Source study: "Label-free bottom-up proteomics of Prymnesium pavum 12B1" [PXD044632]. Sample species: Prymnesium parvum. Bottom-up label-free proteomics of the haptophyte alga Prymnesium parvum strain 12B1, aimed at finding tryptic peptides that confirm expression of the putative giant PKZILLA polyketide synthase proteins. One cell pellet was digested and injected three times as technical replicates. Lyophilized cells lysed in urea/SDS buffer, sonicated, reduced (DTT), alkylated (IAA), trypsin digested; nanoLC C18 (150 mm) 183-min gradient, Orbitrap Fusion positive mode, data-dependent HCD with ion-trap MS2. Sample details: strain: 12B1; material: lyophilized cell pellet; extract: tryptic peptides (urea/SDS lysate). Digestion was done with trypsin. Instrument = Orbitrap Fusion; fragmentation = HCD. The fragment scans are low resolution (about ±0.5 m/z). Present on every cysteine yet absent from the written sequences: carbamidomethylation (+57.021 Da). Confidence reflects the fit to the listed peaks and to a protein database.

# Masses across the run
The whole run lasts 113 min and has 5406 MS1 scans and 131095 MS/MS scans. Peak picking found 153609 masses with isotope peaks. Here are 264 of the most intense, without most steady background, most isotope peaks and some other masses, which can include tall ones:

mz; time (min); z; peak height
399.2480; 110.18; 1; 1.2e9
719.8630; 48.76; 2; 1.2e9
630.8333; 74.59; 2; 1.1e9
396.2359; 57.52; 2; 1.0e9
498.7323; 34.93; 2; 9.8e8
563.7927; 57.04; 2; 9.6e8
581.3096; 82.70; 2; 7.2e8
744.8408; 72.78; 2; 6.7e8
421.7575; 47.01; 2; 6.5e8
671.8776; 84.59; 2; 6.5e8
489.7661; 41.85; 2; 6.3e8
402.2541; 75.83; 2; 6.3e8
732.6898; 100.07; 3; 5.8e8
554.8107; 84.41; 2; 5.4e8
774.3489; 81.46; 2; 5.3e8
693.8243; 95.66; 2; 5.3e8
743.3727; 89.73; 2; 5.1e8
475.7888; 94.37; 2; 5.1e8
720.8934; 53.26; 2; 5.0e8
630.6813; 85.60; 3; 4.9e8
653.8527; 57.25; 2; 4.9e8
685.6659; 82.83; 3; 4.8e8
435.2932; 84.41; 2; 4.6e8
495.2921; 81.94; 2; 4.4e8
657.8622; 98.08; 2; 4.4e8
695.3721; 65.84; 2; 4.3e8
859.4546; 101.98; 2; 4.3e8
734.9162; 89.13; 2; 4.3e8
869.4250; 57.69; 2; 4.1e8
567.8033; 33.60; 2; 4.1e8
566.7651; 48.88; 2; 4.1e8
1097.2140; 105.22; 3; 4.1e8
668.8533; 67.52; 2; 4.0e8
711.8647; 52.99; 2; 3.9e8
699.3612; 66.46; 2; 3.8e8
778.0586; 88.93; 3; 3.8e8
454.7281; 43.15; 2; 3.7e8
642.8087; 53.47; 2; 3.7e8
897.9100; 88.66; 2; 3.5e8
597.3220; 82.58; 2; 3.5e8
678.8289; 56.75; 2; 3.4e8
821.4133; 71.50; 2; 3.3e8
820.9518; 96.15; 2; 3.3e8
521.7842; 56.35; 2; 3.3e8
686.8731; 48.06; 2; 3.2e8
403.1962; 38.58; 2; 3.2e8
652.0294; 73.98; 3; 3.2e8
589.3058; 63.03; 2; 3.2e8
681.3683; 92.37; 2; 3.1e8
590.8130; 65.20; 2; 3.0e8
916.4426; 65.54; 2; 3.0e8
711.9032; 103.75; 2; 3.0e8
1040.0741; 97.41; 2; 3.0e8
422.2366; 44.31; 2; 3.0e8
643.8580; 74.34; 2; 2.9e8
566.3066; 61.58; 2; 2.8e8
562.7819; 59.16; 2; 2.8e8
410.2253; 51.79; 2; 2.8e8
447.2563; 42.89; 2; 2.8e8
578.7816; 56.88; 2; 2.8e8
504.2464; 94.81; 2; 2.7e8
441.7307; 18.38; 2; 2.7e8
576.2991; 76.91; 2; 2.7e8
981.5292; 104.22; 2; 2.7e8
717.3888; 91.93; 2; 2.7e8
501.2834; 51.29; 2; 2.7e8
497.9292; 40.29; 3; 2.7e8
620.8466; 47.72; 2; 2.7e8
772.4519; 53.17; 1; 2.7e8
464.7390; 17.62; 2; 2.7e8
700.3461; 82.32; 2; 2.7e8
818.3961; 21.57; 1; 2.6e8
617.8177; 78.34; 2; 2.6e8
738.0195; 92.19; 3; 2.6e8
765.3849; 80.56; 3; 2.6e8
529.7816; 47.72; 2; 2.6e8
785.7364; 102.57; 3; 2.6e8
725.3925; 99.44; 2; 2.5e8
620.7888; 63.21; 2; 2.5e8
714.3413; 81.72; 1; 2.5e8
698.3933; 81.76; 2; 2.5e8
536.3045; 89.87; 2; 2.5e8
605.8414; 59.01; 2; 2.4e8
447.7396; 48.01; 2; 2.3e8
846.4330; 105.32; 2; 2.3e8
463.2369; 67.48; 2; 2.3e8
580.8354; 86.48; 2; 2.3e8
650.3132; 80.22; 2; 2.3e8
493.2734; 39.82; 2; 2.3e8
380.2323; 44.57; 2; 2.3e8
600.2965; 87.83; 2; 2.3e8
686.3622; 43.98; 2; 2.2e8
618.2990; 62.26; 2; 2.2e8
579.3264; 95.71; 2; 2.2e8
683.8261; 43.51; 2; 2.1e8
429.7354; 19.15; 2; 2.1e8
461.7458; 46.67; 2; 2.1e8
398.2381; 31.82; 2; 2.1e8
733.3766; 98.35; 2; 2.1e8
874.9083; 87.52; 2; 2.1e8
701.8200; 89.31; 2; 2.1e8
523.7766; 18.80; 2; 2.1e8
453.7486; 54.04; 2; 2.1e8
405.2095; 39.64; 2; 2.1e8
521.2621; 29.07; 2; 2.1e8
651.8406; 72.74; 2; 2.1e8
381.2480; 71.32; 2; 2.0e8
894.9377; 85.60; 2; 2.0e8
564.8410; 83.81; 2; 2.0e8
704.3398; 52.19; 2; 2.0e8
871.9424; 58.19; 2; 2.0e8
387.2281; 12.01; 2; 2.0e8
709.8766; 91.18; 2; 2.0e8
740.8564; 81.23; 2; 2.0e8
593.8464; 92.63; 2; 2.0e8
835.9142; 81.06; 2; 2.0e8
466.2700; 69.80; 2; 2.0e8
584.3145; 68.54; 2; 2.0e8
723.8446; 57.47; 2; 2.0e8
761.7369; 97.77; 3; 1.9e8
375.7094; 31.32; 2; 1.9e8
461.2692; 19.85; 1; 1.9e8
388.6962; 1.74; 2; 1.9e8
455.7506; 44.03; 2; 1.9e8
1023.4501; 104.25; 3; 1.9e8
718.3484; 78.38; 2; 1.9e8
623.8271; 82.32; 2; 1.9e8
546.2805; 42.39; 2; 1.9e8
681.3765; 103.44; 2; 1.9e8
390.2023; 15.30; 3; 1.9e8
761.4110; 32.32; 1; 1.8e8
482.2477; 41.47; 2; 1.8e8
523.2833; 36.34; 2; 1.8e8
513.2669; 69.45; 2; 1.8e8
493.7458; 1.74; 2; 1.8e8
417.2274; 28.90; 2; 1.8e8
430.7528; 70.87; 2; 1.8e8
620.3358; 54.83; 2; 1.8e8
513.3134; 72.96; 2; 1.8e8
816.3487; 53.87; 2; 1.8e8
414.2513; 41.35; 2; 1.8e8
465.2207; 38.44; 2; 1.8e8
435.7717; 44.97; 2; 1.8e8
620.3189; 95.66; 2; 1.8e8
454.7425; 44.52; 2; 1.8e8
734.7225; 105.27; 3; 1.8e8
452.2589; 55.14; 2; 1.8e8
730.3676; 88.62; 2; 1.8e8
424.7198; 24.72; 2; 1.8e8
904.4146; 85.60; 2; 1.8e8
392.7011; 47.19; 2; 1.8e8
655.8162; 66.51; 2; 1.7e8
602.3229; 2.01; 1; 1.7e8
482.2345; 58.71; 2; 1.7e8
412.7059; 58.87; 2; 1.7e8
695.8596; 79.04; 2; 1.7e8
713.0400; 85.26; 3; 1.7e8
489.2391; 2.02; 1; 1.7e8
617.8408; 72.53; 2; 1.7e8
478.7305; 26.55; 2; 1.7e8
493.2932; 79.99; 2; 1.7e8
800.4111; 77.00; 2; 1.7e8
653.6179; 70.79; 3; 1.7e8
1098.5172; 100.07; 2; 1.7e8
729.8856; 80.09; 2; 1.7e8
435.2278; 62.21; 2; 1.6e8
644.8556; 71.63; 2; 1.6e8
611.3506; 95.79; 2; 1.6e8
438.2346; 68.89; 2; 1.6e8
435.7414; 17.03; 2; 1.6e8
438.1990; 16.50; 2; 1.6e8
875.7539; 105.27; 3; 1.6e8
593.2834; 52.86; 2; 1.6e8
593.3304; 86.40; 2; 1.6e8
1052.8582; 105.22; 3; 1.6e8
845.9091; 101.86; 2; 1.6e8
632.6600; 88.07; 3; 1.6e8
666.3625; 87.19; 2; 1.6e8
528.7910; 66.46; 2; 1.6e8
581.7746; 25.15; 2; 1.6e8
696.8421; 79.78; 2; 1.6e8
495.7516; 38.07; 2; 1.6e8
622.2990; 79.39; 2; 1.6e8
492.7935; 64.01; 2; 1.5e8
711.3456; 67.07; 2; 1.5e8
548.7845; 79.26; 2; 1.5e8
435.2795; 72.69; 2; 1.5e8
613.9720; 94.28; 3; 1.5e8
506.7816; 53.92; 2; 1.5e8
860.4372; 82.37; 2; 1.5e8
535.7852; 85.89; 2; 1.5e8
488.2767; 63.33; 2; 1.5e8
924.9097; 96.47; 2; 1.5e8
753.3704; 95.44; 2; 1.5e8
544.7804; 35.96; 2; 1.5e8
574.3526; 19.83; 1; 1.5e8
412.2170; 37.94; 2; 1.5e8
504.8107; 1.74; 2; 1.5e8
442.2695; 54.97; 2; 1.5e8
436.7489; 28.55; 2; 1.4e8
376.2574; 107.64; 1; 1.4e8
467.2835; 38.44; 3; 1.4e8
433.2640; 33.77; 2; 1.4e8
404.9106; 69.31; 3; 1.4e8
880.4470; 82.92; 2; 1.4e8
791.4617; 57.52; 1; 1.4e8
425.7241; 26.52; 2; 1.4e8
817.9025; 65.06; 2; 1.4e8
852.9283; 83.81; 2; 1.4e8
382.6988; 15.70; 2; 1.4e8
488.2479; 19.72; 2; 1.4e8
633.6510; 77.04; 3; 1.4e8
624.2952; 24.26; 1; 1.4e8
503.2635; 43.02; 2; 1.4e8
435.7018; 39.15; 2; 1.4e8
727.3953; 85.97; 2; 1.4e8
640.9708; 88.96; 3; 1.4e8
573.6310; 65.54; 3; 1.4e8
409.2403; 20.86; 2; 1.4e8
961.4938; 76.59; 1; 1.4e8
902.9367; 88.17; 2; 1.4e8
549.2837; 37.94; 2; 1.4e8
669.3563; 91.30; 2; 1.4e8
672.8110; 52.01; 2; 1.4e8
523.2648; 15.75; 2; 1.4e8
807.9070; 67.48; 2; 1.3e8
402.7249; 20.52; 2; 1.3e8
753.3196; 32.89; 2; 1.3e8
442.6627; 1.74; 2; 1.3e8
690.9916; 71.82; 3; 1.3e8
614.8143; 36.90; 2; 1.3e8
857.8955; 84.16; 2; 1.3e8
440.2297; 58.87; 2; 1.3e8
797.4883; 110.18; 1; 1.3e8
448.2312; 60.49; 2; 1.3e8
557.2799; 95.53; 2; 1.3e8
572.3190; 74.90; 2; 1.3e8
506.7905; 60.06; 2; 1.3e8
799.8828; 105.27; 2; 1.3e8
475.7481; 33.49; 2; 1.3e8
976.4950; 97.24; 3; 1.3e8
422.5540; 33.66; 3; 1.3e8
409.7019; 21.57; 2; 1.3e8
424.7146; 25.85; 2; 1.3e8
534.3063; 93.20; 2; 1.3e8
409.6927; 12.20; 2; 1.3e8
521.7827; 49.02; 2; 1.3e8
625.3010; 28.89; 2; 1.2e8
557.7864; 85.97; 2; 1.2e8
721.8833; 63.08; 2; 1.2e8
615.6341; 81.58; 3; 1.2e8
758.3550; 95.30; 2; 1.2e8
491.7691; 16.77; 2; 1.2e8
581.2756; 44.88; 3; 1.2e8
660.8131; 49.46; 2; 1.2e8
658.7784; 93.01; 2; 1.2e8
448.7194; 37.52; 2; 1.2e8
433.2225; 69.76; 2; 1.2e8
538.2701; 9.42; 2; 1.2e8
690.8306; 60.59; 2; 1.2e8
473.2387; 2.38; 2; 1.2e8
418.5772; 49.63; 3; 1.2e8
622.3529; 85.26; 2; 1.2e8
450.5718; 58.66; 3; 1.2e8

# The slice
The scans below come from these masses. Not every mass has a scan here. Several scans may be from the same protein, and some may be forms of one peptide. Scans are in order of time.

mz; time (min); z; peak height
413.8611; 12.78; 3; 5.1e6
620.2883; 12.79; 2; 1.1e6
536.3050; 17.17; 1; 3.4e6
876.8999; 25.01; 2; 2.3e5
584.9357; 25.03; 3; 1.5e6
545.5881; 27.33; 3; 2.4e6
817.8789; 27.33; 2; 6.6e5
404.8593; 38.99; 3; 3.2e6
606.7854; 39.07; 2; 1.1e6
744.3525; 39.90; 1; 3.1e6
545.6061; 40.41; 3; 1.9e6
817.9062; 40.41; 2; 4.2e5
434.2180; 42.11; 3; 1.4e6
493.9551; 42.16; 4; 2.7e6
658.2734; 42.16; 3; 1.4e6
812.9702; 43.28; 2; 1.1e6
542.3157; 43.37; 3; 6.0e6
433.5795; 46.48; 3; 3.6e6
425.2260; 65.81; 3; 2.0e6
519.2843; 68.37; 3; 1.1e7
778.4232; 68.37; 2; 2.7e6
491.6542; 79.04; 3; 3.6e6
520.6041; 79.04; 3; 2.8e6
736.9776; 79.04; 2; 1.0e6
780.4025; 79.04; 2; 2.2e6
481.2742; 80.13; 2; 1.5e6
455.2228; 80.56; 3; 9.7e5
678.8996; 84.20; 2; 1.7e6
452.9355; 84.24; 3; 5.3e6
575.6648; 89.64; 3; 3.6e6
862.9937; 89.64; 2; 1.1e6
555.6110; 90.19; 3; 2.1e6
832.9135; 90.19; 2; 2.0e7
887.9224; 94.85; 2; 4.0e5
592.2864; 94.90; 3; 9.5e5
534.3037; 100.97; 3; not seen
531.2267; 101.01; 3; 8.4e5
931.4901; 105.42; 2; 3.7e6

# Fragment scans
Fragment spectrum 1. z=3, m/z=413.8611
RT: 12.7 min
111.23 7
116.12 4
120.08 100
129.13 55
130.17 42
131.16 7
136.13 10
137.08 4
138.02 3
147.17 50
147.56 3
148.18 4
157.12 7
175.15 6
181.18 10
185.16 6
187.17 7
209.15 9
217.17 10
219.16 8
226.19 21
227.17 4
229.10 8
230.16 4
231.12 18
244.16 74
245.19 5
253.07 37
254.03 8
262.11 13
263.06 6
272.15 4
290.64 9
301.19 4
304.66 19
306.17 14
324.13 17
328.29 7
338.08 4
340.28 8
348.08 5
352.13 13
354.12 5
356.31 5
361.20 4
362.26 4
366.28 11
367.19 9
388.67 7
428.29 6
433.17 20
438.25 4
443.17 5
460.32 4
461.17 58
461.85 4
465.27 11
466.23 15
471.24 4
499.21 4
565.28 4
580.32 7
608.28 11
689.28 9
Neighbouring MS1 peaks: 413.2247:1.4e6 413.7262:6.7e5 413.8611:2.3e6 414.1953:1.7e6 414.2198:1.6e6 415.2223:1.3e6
Marked peaks:
| m/z | ion |
|---|---|
| 147.17 | y1 +K |
| 244.16 | y2 +P |
| 253.07 | b2 +HD |
| 324.13 | b3 +A |
| 461.17 | b4 +H |
| 231.12 | b4 2+ |
| 608.28 | b5 +F |
| 304.66 | b5 2+ |
| 354.12 | b6 2+ +V |
| 129.13 | y1-H2O |
| 226.19 | y2-H2O |
| 443.17 | b4-H2O |
| 689.28 | b6-H2O |
| 433.17 | a4 |
| 306.17 | b3-H2O or y8 3+ |
| 120.08 | F immonium |
First choice: HDAHFVSSDPK
P(correct): 99%
Other candidates: nothing close
Source protein: Coronin (AB1Y20_001373, A0AB34KBU8)

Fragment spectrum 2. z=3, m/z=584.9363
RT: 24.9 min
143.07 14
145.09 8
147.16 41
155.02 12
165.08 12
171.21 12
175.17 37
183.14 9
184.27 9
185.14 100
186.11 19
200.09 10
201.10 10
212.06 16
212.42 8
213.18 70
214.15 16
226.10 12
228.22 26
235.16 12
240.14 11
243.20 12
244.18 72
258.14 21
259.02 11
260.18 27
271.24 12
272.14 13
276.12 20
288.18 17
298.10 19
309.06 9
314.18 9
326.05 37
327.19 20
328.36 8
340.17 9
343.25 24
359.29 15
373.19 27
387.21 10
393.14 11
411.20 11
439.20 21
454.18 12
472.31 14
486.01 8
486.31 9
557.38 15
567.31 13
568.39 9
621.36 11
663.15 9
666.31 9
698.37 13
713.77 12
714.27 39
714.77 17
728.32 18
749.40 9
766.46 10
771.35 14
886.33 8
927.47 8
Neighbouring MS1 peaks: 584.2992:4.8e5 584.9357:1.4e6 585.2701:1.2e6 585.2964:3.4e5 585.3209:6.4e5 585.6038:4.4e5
Marked peaks:
| m/z | ion |
|---|---|
| 147.16 | y1 +K |
| 276.12 | y2 +E |
| 621.36 | y5 +SEE |
| 749.40 | y6 +Q |
| 886.33 | y7 +H |
| 472.31 | y8 2+ +G |
| 714.27 | y13 2+ |
| 213.18 | b2 +VL |
| 258.14 | y2-H2O |
| 387.21 | y3-H2O |
| 185.14 | a2 |
First choice: VLNPGAEEGHQSEEEK
P(correct): 99%
Other candidates: nothing close
Source protein: Protein kinase domain-containing protein (AB1Y20_003162, A0AB34JDT4)

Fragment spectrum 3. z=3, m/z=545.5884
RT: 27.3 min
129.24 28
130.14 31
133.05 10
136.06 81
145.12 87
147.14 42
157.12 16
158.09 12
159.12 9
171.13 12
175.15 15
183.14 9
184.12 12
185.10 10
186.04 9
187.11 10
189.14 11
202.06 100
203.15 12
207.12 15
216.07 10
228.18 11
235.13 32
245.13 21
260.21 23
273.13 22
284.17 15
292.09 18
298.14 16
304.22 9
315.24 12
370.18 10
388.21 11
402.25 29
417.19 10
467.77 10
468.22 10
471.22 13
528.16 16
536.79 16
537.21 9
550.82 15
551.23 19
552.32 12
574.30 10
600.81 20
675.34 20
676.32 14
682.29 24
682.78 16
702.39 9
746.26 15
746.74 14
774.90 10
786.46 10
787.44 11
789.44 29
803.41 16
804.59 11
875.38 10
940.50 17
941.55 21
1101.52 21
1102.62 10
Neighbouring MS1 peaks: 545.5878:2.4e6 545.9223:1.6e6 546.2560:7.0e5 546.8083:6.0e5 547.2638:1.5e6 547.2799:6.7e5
Marked peaks:
| m/z | ion |
|---|---|
| 147.14 | y1 +K |
| 260.21 | y2 +I |
| 388.21 | y3 +Q |
| 574.30 | y5 +GE |
| 675.34 | y6 +T |
| 803.41 | y7 +Q |
| 402.25 | y7 2+ |
| 940.50 | y8 +H |
| 471.22 | y8 2+ |
| 682.29 | y11 2+ +YVC |
| 145.12 | b2 +SG |
| 202.06 | b3 +G |
| 273.13 | b4 +A |
| 130.14 | y1-NH3 |
| 786.46 | y7-NH3 |
| 184.12 | b3-H2O |
| 245.13 | a4 |
| 550.82 | y9 2+ or b11-H2O 2+ |
| 136.06 | Y immonium |
| 804.59 | y7 iso1 |
First choice: SGGAYVCHQTGEQIK
P(correct): 99%
Other candidates: nothing close
Source protein: glutamine--tRNA ligase (AB1Y20_008785, A0AB34ITD5)

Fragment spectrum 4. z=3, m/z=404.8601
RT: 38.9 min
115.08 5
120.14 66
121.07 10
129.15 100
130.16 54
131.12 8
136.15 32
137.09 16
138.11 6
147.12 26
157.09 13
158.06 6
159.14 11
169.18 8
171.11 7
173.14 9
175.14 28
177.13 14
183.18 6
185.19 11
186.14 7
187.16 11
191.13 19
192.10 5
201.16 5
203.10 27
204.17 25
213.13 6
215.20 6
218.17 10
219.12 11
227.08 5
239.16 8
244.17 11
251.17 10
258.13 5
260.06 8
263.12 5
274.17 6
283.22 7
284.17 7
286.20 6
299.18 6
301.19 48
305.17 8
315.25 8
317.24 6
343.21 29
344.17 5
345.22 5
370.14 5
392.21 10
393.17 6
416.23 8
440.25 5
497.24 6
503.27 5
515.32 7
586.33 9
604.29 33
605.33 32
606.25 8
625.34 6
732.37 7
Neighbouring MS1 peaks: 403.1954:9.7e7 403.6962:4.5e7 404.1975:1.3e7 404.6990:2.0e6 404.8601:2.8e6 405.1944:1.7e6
Marked peaks:
| m/z | ion |
|---|---|
| 147.12 | y1 +K |
| 204.17 | y2 +G |
| 305.17 | y3 +T |
| 392.21 | y4 +S |
| 604.29 | y6 +PD |
| 732.37 | y7 +K |
| 203.10 | b2 +MA |
| 129.15 | y1-H2O |
| 187.16 | y2-NH3 |
| 586.33 | y6-H2O |
| 175.14 | a2 |
| 120.14 | F immonium |
First choice: MAFMKPDSTGK
P(correct): 90%
Other candidates: nothing close
Source protein: Mitochondrial 2-oxoglutarate/malate carrier protein (AB1Y20_005852, A0AB34J449)

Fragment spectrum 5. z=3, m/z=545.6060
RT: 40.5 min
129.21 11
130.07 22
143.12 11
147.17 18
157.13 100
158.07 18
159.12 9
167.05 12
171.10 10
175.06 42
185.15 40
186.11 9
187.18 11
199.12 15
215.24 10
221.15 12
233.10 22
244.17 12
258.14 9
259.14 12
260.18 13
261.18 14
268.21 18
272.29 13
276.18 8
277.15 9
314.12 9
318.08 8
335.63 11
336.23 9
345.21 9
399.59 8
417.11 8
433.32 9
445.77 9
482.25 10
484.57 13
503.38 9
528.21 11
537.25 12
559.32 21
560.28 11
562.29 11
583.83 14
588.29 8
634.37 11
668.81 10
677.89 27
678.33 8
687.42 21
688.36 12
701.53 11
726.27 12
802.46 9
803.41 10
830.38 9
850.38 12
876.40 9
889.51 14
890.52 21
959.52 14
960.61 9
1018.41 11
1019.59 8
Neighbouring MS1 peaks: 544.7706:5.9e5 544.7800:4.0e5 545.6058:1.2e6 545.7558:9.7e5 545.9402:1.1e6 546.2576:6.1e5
Marked peaks:
| m/z | ion |
|---|---|
| 175.06 | y1 +R |
| 559.32 | y5 |
| 687.42 | y6 +Q |
| 802.46 | y7 +D |
| 889.51 | y8 +S |
| 1018.41 | y9 +E |
| 185.15 | b2 +AL |
| 157.13 | a2 or y1-H2O |
| 688.36 | y6 iso1 |
| 1019.59 | y9 iso1 |
First choice: ALPSTFESDQGAQKR
P(correct): 99%
Other candidates: nothing close
Source protein: Letm1 RBD domain-containing protein (AB1Y20_000829, A0AB34KA93)

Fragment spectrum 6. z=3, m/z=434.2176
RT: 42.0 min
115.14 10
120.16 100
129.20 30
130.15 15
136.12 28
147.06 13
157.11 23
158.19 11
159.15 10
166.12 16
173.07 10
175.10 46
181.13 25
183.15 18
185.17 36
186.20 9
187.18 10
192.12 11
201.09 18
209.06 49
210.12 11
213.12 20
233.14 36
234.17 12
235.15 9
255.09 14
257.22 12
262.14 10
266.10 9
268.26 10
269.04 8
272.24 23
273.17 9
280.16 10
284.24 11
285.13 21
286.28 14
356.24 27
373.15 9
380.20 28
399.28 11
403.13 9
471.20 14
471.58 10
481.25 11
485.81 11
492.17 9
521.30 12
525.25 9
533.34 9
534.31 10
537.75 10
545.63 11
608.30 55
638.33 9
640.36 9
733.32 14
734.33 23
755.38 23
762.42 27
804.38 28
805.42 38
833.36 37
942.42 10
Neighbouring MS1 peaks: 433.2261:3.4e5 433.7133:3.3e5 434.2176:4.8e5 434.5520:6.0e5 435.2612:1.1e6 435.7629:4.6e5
Marked peaks:
| m/z | ion |
|---|---|
| 175.10 | y1 +R |
| 272.24 | y2 +P |
| 373.15 | y3 +T |
| 533.34 | y4 +C |
| 733.32 | y6 +AE |
| 804.38 | y7 +A |
| 471.20 | y8 2+ +H |
| 213.12 | b2 +VL |
| 157.11 | y1-H2O |
| 185.17 | a2 |
| 120.16 | F immonium |
First choice: VLFHAAECTPR
P(correct): 99%
Other candidates: nothing close
Source protein: Uncharacterized protein (AB1Y20_017560, A0AB34JM45)

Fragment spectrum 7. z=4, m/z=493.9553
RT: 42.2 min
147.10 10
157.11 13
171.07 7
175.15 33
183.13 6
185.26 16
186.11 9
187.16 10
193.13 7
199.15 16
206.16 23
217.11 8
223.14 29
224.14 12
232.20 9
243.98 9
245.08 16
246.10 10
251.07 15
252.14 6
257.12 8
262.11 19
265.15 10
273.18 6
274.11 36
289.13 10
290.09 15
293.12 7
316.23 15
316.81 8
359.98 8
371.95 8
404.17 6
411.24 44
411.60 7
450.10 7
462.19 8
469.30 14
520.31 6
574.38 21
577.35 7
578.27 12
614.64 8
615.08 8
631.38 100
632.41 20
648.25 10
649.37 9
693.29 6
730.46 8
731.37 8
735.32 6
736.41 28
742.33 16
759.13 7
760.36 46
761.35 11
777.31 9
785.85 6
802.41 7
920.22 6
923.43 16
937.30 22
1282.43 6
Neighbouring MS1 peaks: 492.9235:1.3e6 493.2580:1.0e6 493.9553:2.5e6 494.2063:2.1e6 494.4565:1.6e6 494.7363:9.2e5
Marked peaks:
| m/z | ion |
|---|---|
| 175.15 | y1 +R |
| 411.24 | y3 +HV |
| 206.16 | y3 2+ |
| 574.38 | y4 +Y |
| 631.38 | y5 +G |
| 316.23 | y5 2+ |
| 760.36 | y6 +E |
| 923.43 | y7 +Y |
| 462.19 | y7 2+ |
| 1282.43 | y10 +DED |
| 785.85 | y12 2+ +CK |
| 157.11 | y1-H2O |
| 742.33 | y6-H2O |
| 257.12 | y2-NH3 or b2-NH3 |
| 274.11 | b2 or y2 |
| 777.31 | y12-NH3 2+ or y12-H2O 2+ |
| 632.41 | y5 iso1 |
| 761.35 | y6 iso1 |
First choice: LCECKDEDYEGYHVR
P(correct): 99%
Other candidates: nothing close
Source protein: Malonyl-CoA:ACP transacylase (MAT) domain-containing protein (AB1Y20_014142, A0AB34IFB6)

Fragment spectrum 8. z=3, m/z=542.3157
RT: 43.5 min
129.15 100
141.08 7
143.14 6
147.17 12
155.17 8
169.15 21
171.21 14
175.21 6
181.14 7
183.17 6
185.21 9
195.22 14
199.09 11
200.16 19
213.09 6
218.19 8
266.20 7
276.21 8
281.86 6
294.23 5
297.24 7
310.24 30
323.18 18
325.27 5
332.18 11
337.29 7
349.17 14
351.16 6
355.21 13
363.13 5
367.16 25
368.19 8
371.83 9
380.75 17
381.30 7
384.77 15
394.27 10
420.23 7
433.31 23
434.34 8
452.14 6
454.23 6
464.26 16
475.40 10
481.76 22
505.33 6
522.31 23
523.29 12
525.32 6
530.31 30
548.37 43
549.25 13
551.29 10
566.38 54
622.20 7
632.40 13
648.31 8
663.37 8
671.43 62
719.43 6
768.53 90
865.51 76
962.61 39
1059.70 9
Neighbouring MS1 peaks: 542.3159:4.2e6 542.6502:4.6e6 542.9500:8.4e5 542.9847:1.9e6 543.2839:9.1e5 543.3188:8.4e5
Marked peaks:
| m/z | ion |
|---|---|
| 147.17 | y1 +K |
| 218.19 | y2 +A |
| 475.40 | y5 +SAV |
| 671.43 | y7 +PV |
| 768.53 | y8 +P |
| 384.77 | y8 2+ |
| 865.51 | y9 +P |
| 433.31 | y9 2+ |
| 962.61 | y10 +P |
| 481.76 | y10 2+ |
| 1059.70 | y11 +P |
| 530.31 | y11 2+ |
| 200.16 | b2 +AK |
| 297.24 | b3 +P |
| 566.38 | b6 +APT |
| 663.37 | b7 +P |
| 332.18 | b7 2+ |
| 380.75 | b8 2+ +P |
| 129.15 | y1-H2O |
| 183.17 | b2-NH3 |
| 351.16 | b4-NH3 |
| 548.37 | b6-H2O |
| 371.83 | b8-H2O 2+ |
| 420.23 | b9-H2O 2+ |
| 549.25 | b6-H2O iso1 |
First choice: AKPAPTPPPPPVSAVAK
P(correct): 99%
Other candidates: nothing close
Source protein: Sugar phosphate transporter domain-containing protein (AB1Y20_014108, A0AB34IGZ6)

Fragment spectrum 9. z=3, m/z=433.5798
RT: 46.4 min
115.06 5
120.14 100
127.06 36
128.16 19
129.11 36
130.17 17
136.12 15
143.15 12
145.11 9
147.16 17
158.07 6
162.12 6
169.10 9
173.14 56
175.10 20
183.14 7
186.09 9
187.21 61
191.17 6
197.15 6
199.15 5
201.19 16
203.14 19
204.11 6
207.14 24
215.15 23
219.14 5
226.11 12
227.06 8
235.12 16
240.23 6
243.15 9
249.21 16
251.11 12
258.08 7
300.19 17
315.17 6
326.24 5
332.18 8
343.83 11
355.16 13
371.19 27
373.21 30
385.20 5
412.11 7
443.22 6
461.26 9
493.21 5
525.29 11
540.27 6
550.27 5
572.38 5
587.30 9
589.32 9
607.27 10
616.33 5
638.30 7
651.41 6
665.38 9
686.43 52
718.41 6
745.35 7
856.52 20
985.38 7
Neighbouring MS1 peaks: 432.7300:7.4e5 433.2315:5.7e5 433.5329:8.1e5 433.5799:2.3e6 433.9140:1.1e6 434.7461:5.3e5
Marked peaks:
| m/z | ion |
|---|---|
| 147.16 | y1 +K |
| 332.18 | y3 +GK |
| 461.26 | y4 +E |
| 589.32 | y5 +Q |
| 686.43 | y6 +P |
| 343.83 | y6 2+ |
| 856.52 | y8 +GL |
| 985.38 | y9 +E |
| 201.19 | b2 +VT |
| 129.11 | y1-H2O |
| 315.17 | y3-NH3 |
| 572.38 | y5-NH3 |
| 183.14 | b2-H2O |
| 173.14 | a2 |
First choice: VTLEGLPQEGKK
P(correct): 99%
Other candidates: nothing close
Source protein: glutamine--tRNA ligase (AB1Y20_008785, A0AB34ITD5)

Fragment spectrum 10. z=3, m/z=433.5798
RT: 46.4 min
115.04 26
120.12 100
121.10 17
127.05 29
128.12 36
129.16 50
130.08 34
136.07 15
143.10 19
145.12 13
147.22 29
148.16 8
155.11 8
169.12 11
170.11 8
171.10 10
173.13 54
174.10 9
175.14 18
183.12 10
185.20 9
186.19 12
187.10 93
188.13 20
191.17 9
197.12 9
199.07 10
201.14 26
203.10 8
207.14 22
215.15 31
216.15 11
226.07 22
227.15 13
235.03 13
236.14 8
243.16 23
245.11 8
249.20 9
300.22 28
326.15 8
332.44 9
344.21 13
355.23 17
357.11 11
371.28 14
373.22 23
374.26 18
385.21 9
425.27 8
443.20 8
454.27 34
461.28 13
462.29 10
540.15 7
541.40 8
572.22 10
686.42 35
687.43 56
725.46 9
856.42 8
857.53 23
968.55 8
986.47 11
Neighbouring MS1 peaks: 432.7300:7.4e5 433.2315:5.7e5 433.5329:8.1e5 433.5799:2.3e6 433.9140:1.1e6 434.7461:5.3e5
Same precursor as scan 9 and at about the same time. Shared peaks include that scan's b2, y1, y3, y4, y6 and y8.
Marked peaks:
| m/z | ion |
|---|---|
| 147.22 | y1 +K |
| 332.44 | y3 +GK |
| 461.28 | y4 +E |
| 686.42 | y6 +PQ |
| 856.42 | y8 +GL |
| 201.14 | b2 +VT |
| 129.16 | y1-H2O |
| 183.12 | b2-H2O |
| 425.27 | b4-H2O |
| 173.13 | a2 |
First choice: VTLEGLPQEGKK
P(correct): 99%
Other candidates: nothing close
Source protein: glutamine--tRNA ligase (AB1Y20_008785, A0AB34ITD5)

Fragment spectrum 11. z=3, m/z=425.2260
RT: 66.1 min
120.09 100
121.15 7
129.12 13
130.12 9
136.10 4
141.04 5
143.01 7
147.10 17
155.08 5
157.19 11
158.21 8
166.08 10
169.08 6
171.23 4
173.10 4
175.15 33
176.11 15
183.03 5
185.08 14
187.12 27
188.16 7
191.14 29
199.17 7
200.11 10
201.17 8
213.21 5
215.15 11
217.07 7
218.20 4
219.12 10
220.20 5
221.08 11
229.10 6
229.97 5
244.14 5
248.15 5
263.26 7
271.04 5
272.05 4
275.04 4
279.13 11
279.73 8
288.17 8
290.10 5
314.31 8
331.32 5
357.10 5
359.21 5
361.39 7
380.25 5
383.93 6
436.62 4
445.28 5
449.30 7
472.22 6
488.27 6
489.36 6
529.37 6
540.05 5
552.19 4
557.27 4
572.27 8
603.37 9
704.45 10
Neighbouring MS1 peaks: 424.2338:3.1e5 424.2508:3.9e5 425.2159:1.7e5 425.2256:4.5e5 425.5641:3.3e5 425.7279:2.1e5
Marked peaks:
| m/z | ion |
|---|---|
| 147.10 | y1 +K |
| 331.32 | y3 +IA |
| 166.08 | y3 2+ |
| 557.27 | b5 |
| 279.13 | b5 2+ |
| 200.11 | y2-H2O |
| 120.09 | b2-H2O 2+ |
| 129.12 | y1-H2O or b2 2+ |
First choice: QKGKDADEAIAK
P(correct): 95%
Other candidates: nothing close
Source protein: dolichyl-diphosphooligosaccharide--protein glycotransferase (AB1Y20_002495, A0AB34JBU5)

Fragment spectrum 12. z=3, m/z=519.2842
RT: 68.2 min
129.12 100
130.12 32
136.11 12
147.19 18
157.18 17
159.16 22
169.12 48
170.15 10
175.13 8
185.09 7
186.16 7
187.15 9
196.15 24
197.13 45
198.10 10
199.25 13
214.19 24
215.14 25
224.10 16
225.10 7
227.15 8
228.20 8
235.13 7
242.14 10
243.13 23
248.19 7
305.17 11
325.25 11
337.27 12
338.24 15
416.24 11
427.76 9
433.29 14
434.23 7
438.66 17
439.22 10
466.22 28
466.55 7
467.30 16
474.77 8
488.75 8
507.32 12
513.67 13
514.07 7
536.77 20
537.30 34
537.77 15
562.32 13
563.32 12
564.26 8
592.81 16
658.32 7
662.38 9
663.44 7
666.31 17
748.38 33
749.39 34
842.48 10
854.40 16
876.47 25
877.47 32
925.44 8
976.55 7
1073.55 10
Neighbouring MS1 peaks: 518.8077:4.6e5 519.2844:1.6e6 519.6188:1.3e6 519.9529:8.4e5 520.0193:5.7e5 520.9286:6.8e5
Marked peaks:
| m/z | ion |
|---|---|
| 147.19 | y1 +K |
| 248.19 | y2 +T |
| 305.17 | y3 +G |
| 433.29 | y4 +Q |
| 562.32 | y5 +E |
| 748.38 | y6 +W |
| 876.47 | y7 +K |
| 438.66 | y7 2+ |
| 536.77 | y9 2+ +PV |
| 658.32 | y11 2+ +LE |
| 242.14 | b2 +QL |
| 129.12 | y1-H2O |
| 416.24 | y4-NH3 |
| 224.10 | b2-H2O |
| 337.27 | b3-H2O |
| 338.24 | b3-NH3 |
| 466.22 | b4-H2O |
| 662.38 | b6-H2O |
| 976.55 | b8-H2O |
| 214.19 | a2 |
| 513.67 | precursor-H2O 3+ |
| 159.16 | W immonium |
First choice: QLLEPVKWEQGTK
P(correct): 99%
Other candidates: nothing close
Source protein: Malonyl-CoA:ACP transacylase (MAT) domain-containing protein (AB1Y20_014142, A0AB34IFB6)

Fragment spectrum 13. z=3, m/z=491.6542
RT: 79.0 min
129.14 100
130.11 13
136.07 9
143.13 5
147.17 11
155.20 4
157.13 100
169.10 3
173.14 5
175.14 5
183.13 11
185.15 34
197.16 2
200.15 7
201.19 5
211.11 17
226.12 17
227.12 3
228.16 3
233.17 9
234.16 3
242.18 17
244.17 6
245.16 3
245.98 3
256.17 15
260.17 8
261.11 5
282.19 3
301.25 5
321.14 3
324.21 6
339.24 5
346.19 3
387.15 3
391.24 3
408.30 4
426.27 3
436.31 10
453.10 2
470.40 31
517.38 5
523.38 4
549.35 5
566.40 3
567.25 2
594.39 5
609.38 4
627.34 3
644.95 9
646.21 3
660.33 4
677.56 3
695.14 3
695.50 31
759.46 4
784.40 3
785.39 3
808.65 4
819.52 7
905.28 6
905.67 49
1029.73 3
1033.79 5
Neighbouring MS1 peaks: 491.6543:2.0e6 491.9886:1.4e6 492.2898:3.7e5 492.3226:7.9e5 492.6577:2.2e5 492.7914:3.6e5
Marked peaks:
| m/z | ion |
|---|---|
| 147.17 | y1 +K |
| 260.17 | y2 +L |
| 470.40 | y4 +PL |
| 695.50 | y6 +PQ |
| 808.65 | y7 +L |
| 905.67 | y8 +P |
| 1033.79 | y9 +K |
| 517.38 | y9 2+ |
| 609.38 | y11 2+ +AI |
| 644.95 | y12 2+ +A |
| 185.15 | b2 +AL |
| 256.17 | b3 +A |
| 129.14 | y1-H2O |
| 242.18 | y2-H2O |
| 157.13 | a2 |
| 228.16 | a3 |
First choice: ALAAIKPLPQPLLK
P(correct): 99%
Other candidates: nothing close
Source protein: Letm1 RBD domain-containing protein (AB1Y20_000829, A0AB34KA93)

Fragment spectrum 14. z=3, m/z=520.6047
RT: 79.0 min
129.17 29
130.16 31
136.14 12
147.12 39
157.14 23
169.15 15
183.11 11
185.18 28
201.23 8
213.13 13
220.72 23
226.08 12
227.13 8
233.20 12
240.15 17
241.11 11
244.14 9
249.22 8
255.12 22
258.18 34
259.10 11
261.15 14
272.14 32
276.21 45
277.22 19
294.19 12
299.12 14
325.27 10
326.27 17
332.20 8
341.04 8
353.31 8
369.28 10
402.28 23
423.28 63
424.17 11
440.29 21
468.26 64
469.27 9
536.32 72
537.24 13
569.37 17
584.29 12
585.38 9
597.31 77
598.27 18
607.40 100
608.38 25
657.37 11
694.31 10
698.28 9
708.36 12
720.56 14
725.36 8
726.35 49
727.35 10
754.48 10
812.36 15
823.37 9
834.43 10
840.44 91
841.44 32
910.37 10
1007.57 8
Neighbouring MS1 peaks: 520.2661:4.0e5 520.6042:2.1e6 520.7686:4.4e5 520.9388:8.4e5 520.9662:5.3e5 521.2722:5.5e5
Marked peaks:
| m/z | ion |
|---|---|
| 147.12 | y1 +K |
| 276.21 | y2 +E |
| 423.28 | y3 +F |
| 536.32 | y4 +L |
| 607.40 | y5 +A |
| 720.56 | y6 +L |
| 834.43 | y7 +N |
| 272.14 | b2 +DR |
| 369.28 | b3 +P |
| 185.18 | b3 2+ |
| 468.26 | b4 +V |
| 597.31 | b5 +E |
| 299.12 | b5 2+ |
| 726.35 | b6 +E |
| 840.44 | b7 +N |
| 569.37 | b10 2+ +LAL |
| 258.18 | y2-H2O |
| 255.12 | b2-NH3 |
| 708.36 | b6-H2O |
| 1007.57 | b9-NH3 |
| 244.14 | a2 |
| 440.29 | a4 |
| 424.17 | y3 iso1 |
| 469.27 | b4 iso1 |
| 537.24 | y4 iso1 |
| 598.27 | b5 iso1 |
| 608.38 | y5 iso1 |
| 727.35 | b6 iso1 |
| 841.44 | b7 iso1 |
First choice: DRPVEENLALFEK
P(correct): 99%
Other candidates: nothing close
Source protein: glutamine--tRNA ligase (AB1Y20_008785, A0AB34ITD5)

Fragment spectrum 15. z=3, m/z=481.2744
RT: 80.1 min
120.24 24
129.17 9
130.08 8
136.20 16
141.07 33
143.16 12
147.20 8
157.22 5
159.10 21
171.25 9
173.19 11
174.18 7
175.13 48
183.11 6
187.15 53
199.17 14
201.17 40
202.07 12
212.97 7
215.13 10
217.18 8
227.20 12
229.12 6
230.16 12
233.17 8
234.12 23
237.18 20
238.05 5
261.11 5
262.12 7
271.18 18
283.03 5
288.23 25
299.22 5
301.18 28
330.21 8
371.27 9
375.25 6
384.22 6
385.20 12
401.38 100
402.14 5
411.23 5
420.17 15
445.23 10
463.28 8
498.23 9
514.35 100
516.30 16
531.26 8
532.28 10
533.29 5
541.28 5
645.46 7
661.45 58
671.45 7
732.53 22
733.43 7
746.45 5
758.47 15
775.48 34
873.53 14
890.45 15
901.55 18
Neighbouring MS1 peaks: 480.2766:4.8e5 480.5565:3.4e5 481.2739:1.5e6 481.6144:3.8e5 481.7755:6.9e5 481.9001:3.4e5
Marked peaks: no assignments
First choice: no reliable match

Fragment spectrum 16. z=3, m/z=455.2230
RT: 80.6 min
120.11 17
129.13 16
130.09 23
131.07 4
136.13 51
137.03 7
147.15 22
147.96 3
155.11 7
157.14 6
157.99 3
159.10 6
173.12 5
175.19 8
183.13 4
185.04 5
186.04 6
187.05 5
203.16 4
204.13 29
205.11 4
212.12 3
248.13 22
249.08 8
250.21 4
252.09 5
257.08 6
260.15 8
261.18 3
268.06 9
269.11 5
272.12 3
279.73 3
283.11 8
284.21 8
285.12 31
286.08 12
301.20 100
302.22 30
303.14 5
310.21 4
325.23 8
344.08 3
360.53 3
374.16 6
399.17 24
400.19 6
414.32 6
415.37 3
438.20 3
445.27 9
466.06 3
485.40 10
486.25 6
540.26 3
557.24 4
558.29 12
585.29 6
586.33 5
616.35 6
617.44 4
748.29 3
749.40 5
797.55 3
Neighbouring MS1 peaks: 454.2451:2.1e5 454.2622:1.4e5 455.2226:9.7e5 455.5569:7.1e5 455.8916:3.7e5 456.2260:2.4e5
Marked peaks:
| m/z | ion |
|---|---|
| 147.15 | y1 +K |
| 204.13 | y2 +G |
| 301.20 | y3 +P |
| 414.32 | y4 +L |
| 485.40 | y5 +A |
| 616.35 | y6 +M |
| 540.26 | y9 2+ +NWY |
| 285.12 | b2 +FH |
| 399.17 | b3 +N |
| 585.29 | b4 +W |
| 748.29 | b5 +Y |
| 129.13 | y1-H2O |
| 130.09 | y1-NH3 |
| 283.11 | y3-H2O |
| 268.06 | b2-NH3 |
| 120.11 | F immonium |
| 136.13 | Y immonium |
| 159.10 | W immonium |
| 400.19 | b3 iso1 |
First choice: FHNWYMALPGK
P(correct): 99%
Other candidates: nothing close
Source protein: Malonyl-CoA:ACP transacylase (MAT) domain-containing protein (AB1Y20_014142, A0AB34IFB6)

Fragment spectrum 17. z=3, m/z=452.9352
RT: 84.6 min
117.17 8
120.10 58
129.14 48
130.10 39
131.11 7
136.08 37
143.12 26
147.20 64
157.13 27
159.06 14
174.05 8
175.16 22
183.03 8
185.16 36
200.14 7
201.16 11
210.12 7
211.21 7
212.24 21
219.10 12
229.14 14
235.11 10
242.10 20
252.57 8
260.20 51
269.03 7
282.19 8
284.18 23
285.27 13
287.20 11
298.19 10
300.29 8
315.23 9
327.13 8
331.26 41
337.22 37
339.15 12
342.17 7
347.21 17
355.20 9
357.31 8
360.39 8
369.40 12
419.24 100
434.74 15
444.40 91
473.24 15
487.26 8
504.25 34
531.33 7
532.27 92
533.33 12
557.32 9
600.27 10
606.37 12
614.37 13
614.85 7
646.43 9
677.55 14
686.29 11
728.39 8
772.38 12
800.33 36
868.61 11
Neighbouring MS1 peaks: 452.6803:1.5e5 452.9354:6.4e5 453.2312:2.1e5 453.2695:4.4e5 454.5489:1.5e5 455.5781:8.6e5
Marked peaks:
| m/z | ion |
|---|---|
| 147.20 | y1 +K |
| 260.20 | y2 +L |
| 331.26 | y3 +A |
| 444.40 | y4 +L |
| 557.32 | y5 +I |
| 614.37 | y6 +G |
| 728.39 | y7 +N |
| 419.24 | b3 +FRD |
| 210.12 | b3 2+ |
| 532.27 | b4 +L |
| 315.23 | b5 2+ +P |
| 800.33 | b7 +NG |
| 129.14 | y1-H2O |
| 287.20 | b2-NH3 |
| 120.10 | F immonium |
| 533.33 | b4 iso1 |
First choice: FRDLPNGILALK
P(correct): 98%
Other candidates: nothing close
Source protein: Light harvesting protein (AB1Y20_006543, A0AB34J0Z7)

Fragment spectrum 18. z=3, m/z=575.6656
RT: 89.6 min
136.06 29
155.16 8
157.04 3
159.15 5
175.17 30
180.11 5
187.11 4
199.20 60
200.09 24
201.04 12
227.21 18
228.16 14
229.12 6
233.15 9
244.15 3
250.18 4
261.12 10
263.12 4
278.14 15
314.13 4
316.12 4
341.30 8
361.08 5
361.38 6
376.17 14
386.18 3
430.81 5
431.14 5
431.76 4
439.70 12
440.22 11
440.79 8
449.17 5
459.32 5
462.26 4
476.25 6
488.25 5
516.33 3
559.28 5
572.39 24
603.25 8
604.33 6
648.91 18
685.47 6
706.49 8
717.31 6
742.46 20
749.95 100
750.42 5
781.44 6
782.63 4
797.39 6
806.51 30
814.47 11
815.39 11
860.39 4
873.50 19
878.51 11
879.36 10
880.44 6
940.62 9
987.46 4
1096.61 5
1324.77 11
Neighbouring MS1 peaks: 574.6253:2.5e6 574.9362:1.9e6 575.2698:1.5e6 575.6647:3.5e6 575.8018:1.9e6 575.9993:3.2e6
Marked peaks:
| m/z | ion |
|---|---|
| 175.17 | y1 +R |
| 516.33 | y4 +ILD |
| 742.46 | y6 +LL |
| 940.62 | y8 +PT |
| 648.91 | y11 2+ +AER |
| 706.49 | y12 2+ +D |
| 749.95 | y13 2+ +S |
| 806.51 | y14 2+ +L |
| 227.21 | b2 +IL |
| 314.13 | b3 +S |
| 157.04 | y1-H2O |
| 386.18 | y3-NH3 |
| 199.20 | a2 |
First choice: ILSDAERPTLLILDR
P(correct): 99%
Other candidates: nothing close
Source protein: Sec1-like protein (AB1Y20_000015, A0AB34K790)

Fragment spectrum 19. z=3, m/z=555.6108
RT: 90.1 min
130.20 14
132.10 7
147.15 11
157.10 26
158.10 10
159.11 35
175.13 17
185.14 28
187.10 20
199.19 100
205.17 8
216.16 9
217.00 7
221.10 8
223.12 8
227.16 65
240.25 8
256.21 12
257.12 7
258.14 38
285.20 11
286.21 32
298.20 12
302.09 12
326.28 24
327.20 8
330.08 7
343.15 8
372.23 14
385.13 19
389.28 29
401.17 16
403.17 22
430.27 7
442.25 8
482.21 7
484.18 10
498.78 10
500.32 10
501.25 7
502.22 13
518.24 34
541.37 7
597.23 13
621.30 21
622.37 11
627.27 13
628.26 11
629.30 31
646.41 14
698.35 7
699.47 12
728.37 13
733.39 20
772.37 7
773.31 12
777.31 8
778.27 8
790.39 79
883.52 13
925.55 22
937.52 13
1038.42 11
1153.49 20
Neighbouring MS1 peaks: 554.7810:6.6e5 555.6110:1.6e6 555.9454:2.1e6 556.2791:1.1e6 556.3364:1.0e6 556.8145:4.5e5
Marked peaks:
| m/z | ion |
|---|---|
| 147.15 | y1 +K |
| 389.28 | y3 +NQ |
| 518.24 | y4 +E |
| 646.41 | y5 +Q |
| 733.39 | y6 +S |
| 790.39 | y7 +G |
| 937.52 | y8 +F |
| 1038.42 | y9 +T |
| 1153.49 | y10 +D |
| 227.16 | b2 +II |
| 326.28 | b3 +V |
| 627.27 | b5 +WD |
| 728.37 | b6 +T |
| 258.14 | y2-NH3 |
| 372.23 | y3-NH3 |
| 500.32 | y4-H2O |
| 629.30 | y5-NH3 |
| 772.37 | y7-H2O |
| 199.19 | a2 |
| 298.20 | a3 |
| 159.11 | W immonium |
First choice: IIVWDTFGSQENQK
P(correct): 99%
Other candidates: nothing close
Source protein: Coronin (AB1Y20_001373, A0AB34KBU8)

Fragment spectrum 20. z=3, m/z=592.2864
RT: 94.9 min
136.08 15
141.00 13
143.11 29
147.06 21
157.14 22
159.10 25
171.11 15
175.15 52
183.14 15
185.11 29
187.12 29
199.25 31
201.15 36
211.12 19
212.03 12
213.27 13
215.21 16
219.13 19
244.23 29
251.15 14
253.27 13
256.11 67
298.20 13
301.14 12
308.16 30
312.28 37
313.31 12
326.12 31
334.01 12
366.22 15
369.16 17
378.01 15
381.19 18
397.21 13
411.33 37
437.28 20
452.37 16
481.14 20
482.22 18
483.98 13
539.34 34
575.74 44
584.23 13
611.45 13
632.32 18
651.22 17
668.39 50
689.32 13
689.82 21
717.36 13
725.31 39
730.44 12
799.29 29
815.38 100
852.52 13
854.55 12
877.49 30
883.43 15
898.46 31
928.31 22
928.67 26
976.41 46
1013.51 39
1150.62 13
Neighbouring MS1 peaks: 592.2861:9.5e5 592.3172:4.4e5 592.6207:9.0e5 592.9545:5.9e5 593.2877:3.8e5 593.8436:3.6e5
Marked peaks:
| m/z | ion |
|---|---|
| 175.15 | y1 +R |
| 312.28 | y2 +H |
| 411.33 | y3 +V |
| 539.34 | y4 +Q |
| 668.39 | y5 +E |
| 799.29 | y6 +M |
| 898.46 | y7 +V |
| 1013.51 | y8 +D |
| 1150.62 | y9 +H |
| 575.74 | y9 2+ |
| 632.32 | y10 2+ +I |
| 689.82 | y11 2+ +D |
| 725.31 | y12 2+ +A |
| 213.27 | b2 +[Gln->pyro-Glu]-QT |
| 326.12 | b3 +L |
| 397.21 | b4 +A |
| 199.25 | b4 2+ |
| 877.49 | b8 |
| 976.41 | b9 +V |
| 308.16 | b3-H2O |
| 185.11 | a2 |
| 298.20 | a3 |
First choice: [Gln->pyro-Glu]-QTLADIHDVMEQVHR
P(correct): 99%
Other candidates: nothing close
Source protein: Uncharacterized protein (AB1Y20_006457, A0AB34J0P6)

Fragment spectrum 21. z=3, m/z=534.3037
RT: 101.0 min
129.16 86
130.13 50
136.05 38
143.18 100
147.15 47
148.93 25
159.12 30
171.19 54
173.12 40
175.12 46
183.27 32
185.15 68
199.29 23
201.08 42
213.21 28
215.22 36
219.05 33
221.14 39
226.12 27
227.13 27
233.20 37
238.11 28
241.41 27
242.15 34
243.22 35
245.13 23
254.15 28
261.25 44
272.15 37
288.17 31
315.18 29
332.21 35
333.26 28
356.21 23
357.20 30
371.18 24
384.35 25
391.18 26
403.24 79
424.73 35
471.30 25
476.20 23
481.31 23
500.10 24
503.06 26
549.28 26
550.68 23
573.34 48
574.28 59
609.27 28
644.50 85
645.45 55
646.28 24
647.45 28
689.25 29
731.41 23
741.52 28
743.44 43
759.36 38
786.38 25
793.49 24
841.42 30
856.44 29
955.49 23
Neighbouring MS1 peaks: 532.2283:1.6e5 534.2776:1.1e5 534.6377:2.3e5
Marked peaks:
| m/z | ion |
|---|---|
| 147.15 | y1 +K |
| 573.34 | y6 |
| 644.50 | y7 +A |
| 743.44 | y8 +V |
| 549.28 | y12 2+ |
| 759.36 | b8 |
| 129.16 | y1-H2O |
| 371.18 | b8-H2O 2+ |
| 233.20 | a2 |
| 261.25 | y2 or b2 |
| 315.18 | y3-NH3 or b3-NH3 |
| 332.21 | y3 or b3 |
| 403.24 | y4 or b4 |
First choice: LFAATPSAVVAAVAANK
P(correct): 99%
Other candidates: nothing close
Source protein: Xanthine dehydrogenase (AB1Y20_008091, A0AB34ITR4)

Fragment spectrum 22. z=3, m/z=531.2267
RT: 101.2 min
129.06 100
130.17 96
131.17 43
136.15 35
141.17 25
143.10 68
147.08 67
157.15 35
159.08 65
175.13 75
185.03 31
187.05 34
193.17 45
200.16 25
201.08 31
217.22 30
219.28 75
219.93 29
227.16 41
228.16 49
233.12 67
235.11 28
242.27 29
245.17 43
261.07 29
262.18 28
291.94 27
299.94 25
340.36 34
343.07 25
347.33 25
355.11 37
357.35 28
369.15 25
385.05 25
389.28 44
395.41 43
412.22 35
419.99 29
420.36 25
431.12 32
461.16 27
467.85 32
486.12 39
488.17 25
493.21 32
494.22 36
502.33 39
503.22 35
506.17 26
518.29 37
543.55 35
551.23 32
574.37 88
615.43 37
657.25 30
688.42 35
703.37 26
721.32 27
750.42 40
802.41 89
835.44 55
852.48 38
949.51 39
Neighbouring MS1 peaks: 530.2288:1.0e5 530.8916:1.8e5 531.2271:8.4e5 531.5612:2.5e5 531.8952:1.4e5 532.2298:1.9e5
Marked peaks: no assignments
First choice: unknown

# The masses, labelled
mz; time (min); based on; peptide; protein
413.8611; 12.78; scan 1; HDAHFVSSDPK; Coronin (A0AB34KBU8)
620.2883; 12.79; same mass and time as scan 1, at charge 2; HDAHFVSSDPK; Coronin (A0AB34KBU8)
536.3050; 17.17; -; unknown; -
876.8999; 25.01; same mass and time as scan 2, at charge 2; VLNPGAEEGHQSEEEK; Protein kinase domain-containing protein (A0AB34JDT4)
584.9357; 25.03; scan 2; VLNPGAEEGHQSEEEK; Protein kinase domain-containing protein (A0AB34JDT4)
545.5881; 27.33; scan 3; SGGAYVCHQTGEQIK; glutamine--tRNA ligase (A0AB34ITD5)
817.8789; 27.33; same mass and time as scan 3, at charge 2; SGGAYVCHQTGEQIK; glutamine--tRNA ligase (A0AB34ITD5)
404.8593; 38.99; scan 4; MAFMKPDSTGK; Mitochondrial 2-oxoglutarate/malate carrier protein (A0AB34J449)
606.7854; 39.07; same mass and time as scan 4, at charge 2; MAFMKPDSTGK; Mitochondrial 2-oxoglutarate/malate carrier protein (A0AB34J449)
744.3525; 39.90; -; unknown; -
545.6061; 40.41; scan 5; ALPSTFESDQGAQKR; Letm1 RBD domain-containing protein (A0AB34KA93)
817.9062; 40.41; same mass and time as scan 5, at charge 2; ALPSTFESDQGAQKR; Letm1 RBD domain-containing protein (A0AB34KA93)
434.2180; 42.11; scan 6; VLFHAAECTPR; Uncharacterized protein (A0AB34JM45)
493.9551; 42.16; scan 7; LCECKDEDYEGYHVR; Malonyl-CoA:ACP transacylase (MAT) domain-containing protein (A0AB34IFB6)
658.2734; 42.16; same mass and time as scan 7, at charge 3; LCECKDEDYEGYHVR; Malonyl-CoA:ACP transacylase (MAT) domain-containing protein (A0AB34IFB6)
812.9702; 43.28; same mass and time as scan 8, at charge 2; AKPAPTPPPPPVSAVAK; Sugar phosphate transporter domain-containing protein (A0AB34IGZ6)
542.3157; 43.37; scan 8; AKPAPTPPPPPVSAVAK; Sugar phosphate transporter domain-containing protein (A0AB34IGZ6)
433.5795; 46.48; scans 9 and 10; VTLEGLPQEGKK; glutamine--tRNA ligase (A0AB34ITD5)
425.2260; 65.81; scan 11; QKGKDADEAIAK; dolichyl-diphosphooligosaccharide--protein glycotransferase (A0AB34JBU5)
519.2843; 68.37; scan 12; QLLEPVKWEQGTK; Malonyl-CoA:ACP transacylase (MAT) domain-containing protein (A0AB34IFB6)
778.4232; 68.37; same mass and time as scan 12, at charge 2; QLLEPVKWEQGTK; Malonyl-CoA:ACP transacylase (MAT) domain-containing protein (A0AB34IFB6)
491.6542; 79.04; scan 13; ALAAIKPLPQPLLK; Letm1 RBD domain-containing protein (A0AB34KA93)
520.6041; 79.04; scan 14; DRPVEENLALFEK; glutamine--tRNA ligase (A0AB34ITD5)
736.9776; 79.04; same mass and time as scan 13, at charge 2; ALAAIKPLPQPLLK; Letm1 RBD domain-containing protein (A0AB34KA93)
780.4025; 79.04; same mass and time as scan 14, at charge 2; DRPVEENLALFEK; glutamine--tRNA ligase (A0AB34ITD5)
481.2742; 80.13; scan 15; unknown; -
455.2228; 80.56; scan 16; FHNWYMALPGK; Malonyl-CoA:ACP transacylase (MAT) domain-containing protein (A0AB34IFB6)
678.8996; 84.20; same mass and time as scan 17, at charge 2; FRDLPNGILALK; Light harvesting protein (A0AB34J0Z7)
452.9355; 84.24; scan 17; FRDLPNGILALK; Light harvesting protein (A0AB34J0Z7)
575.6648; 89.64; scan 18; ILSDAERPTLLILDR; Sec1-like protein (A0AB34K790)
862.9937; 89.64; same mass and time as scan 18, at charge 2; ILSDAERPTLLILDR; Sec1-like protein (A0AB34K790)
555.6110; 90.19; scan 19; IIVWDTFGSQENQK; Coronin (A0AB34KBU8)
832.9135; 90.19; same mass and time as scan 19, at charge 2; IIVWDTFGSQENQK; Coronin (A0AB34KBU8)
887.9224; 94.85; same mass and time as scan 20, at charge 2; [Gln->pyro-Glu]-QTLADIHDVMEQVHR; Uncharacterized protein (A0AB34J0P6)
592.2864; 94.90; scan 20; [Gln->pyro-Glu]-QTLADIHDVMEQVHR; Uncharacterized protein (A0AB34J0P6)
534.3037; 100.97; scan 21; LFAATPSAVVAAVAANK; Xanthine dehydrogenase (A0AB34ITR4)
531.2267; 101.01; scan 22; unknown; -
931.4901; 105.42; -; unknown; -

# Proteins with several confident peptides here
- Scans 1 and 19: 2 peptides of Coronin (AB1Y20_001373, A0AB34KBU8). These scans cover residues 314-327 and 332-342 of its 384 residues.
- Scans 3, 9, 10 and 14: 3 peptides of glutamine--tRNA ligase (AB1Y20_008785, A0AB34ITD5). These scans cover residues 227-241, 270-282 and 476-487 of its 702 residues.
- Scans 5 and 13: 2 peptides of Letm1 RBD domain-containing protein (AB1Y20_000829, A0AB34KA93). These scans cover residues 108-122 and 197-210 of its 330 residues.
- Scans 7, 12 and 16: 3 peptides of Malonyl-CoA:ACP transacylase (MAT) domain-containing protein (AB1Y20_014142, A0AB34IFB6). These scans cover residues 43-57, 99-109 and 417-429 of its 468 residues.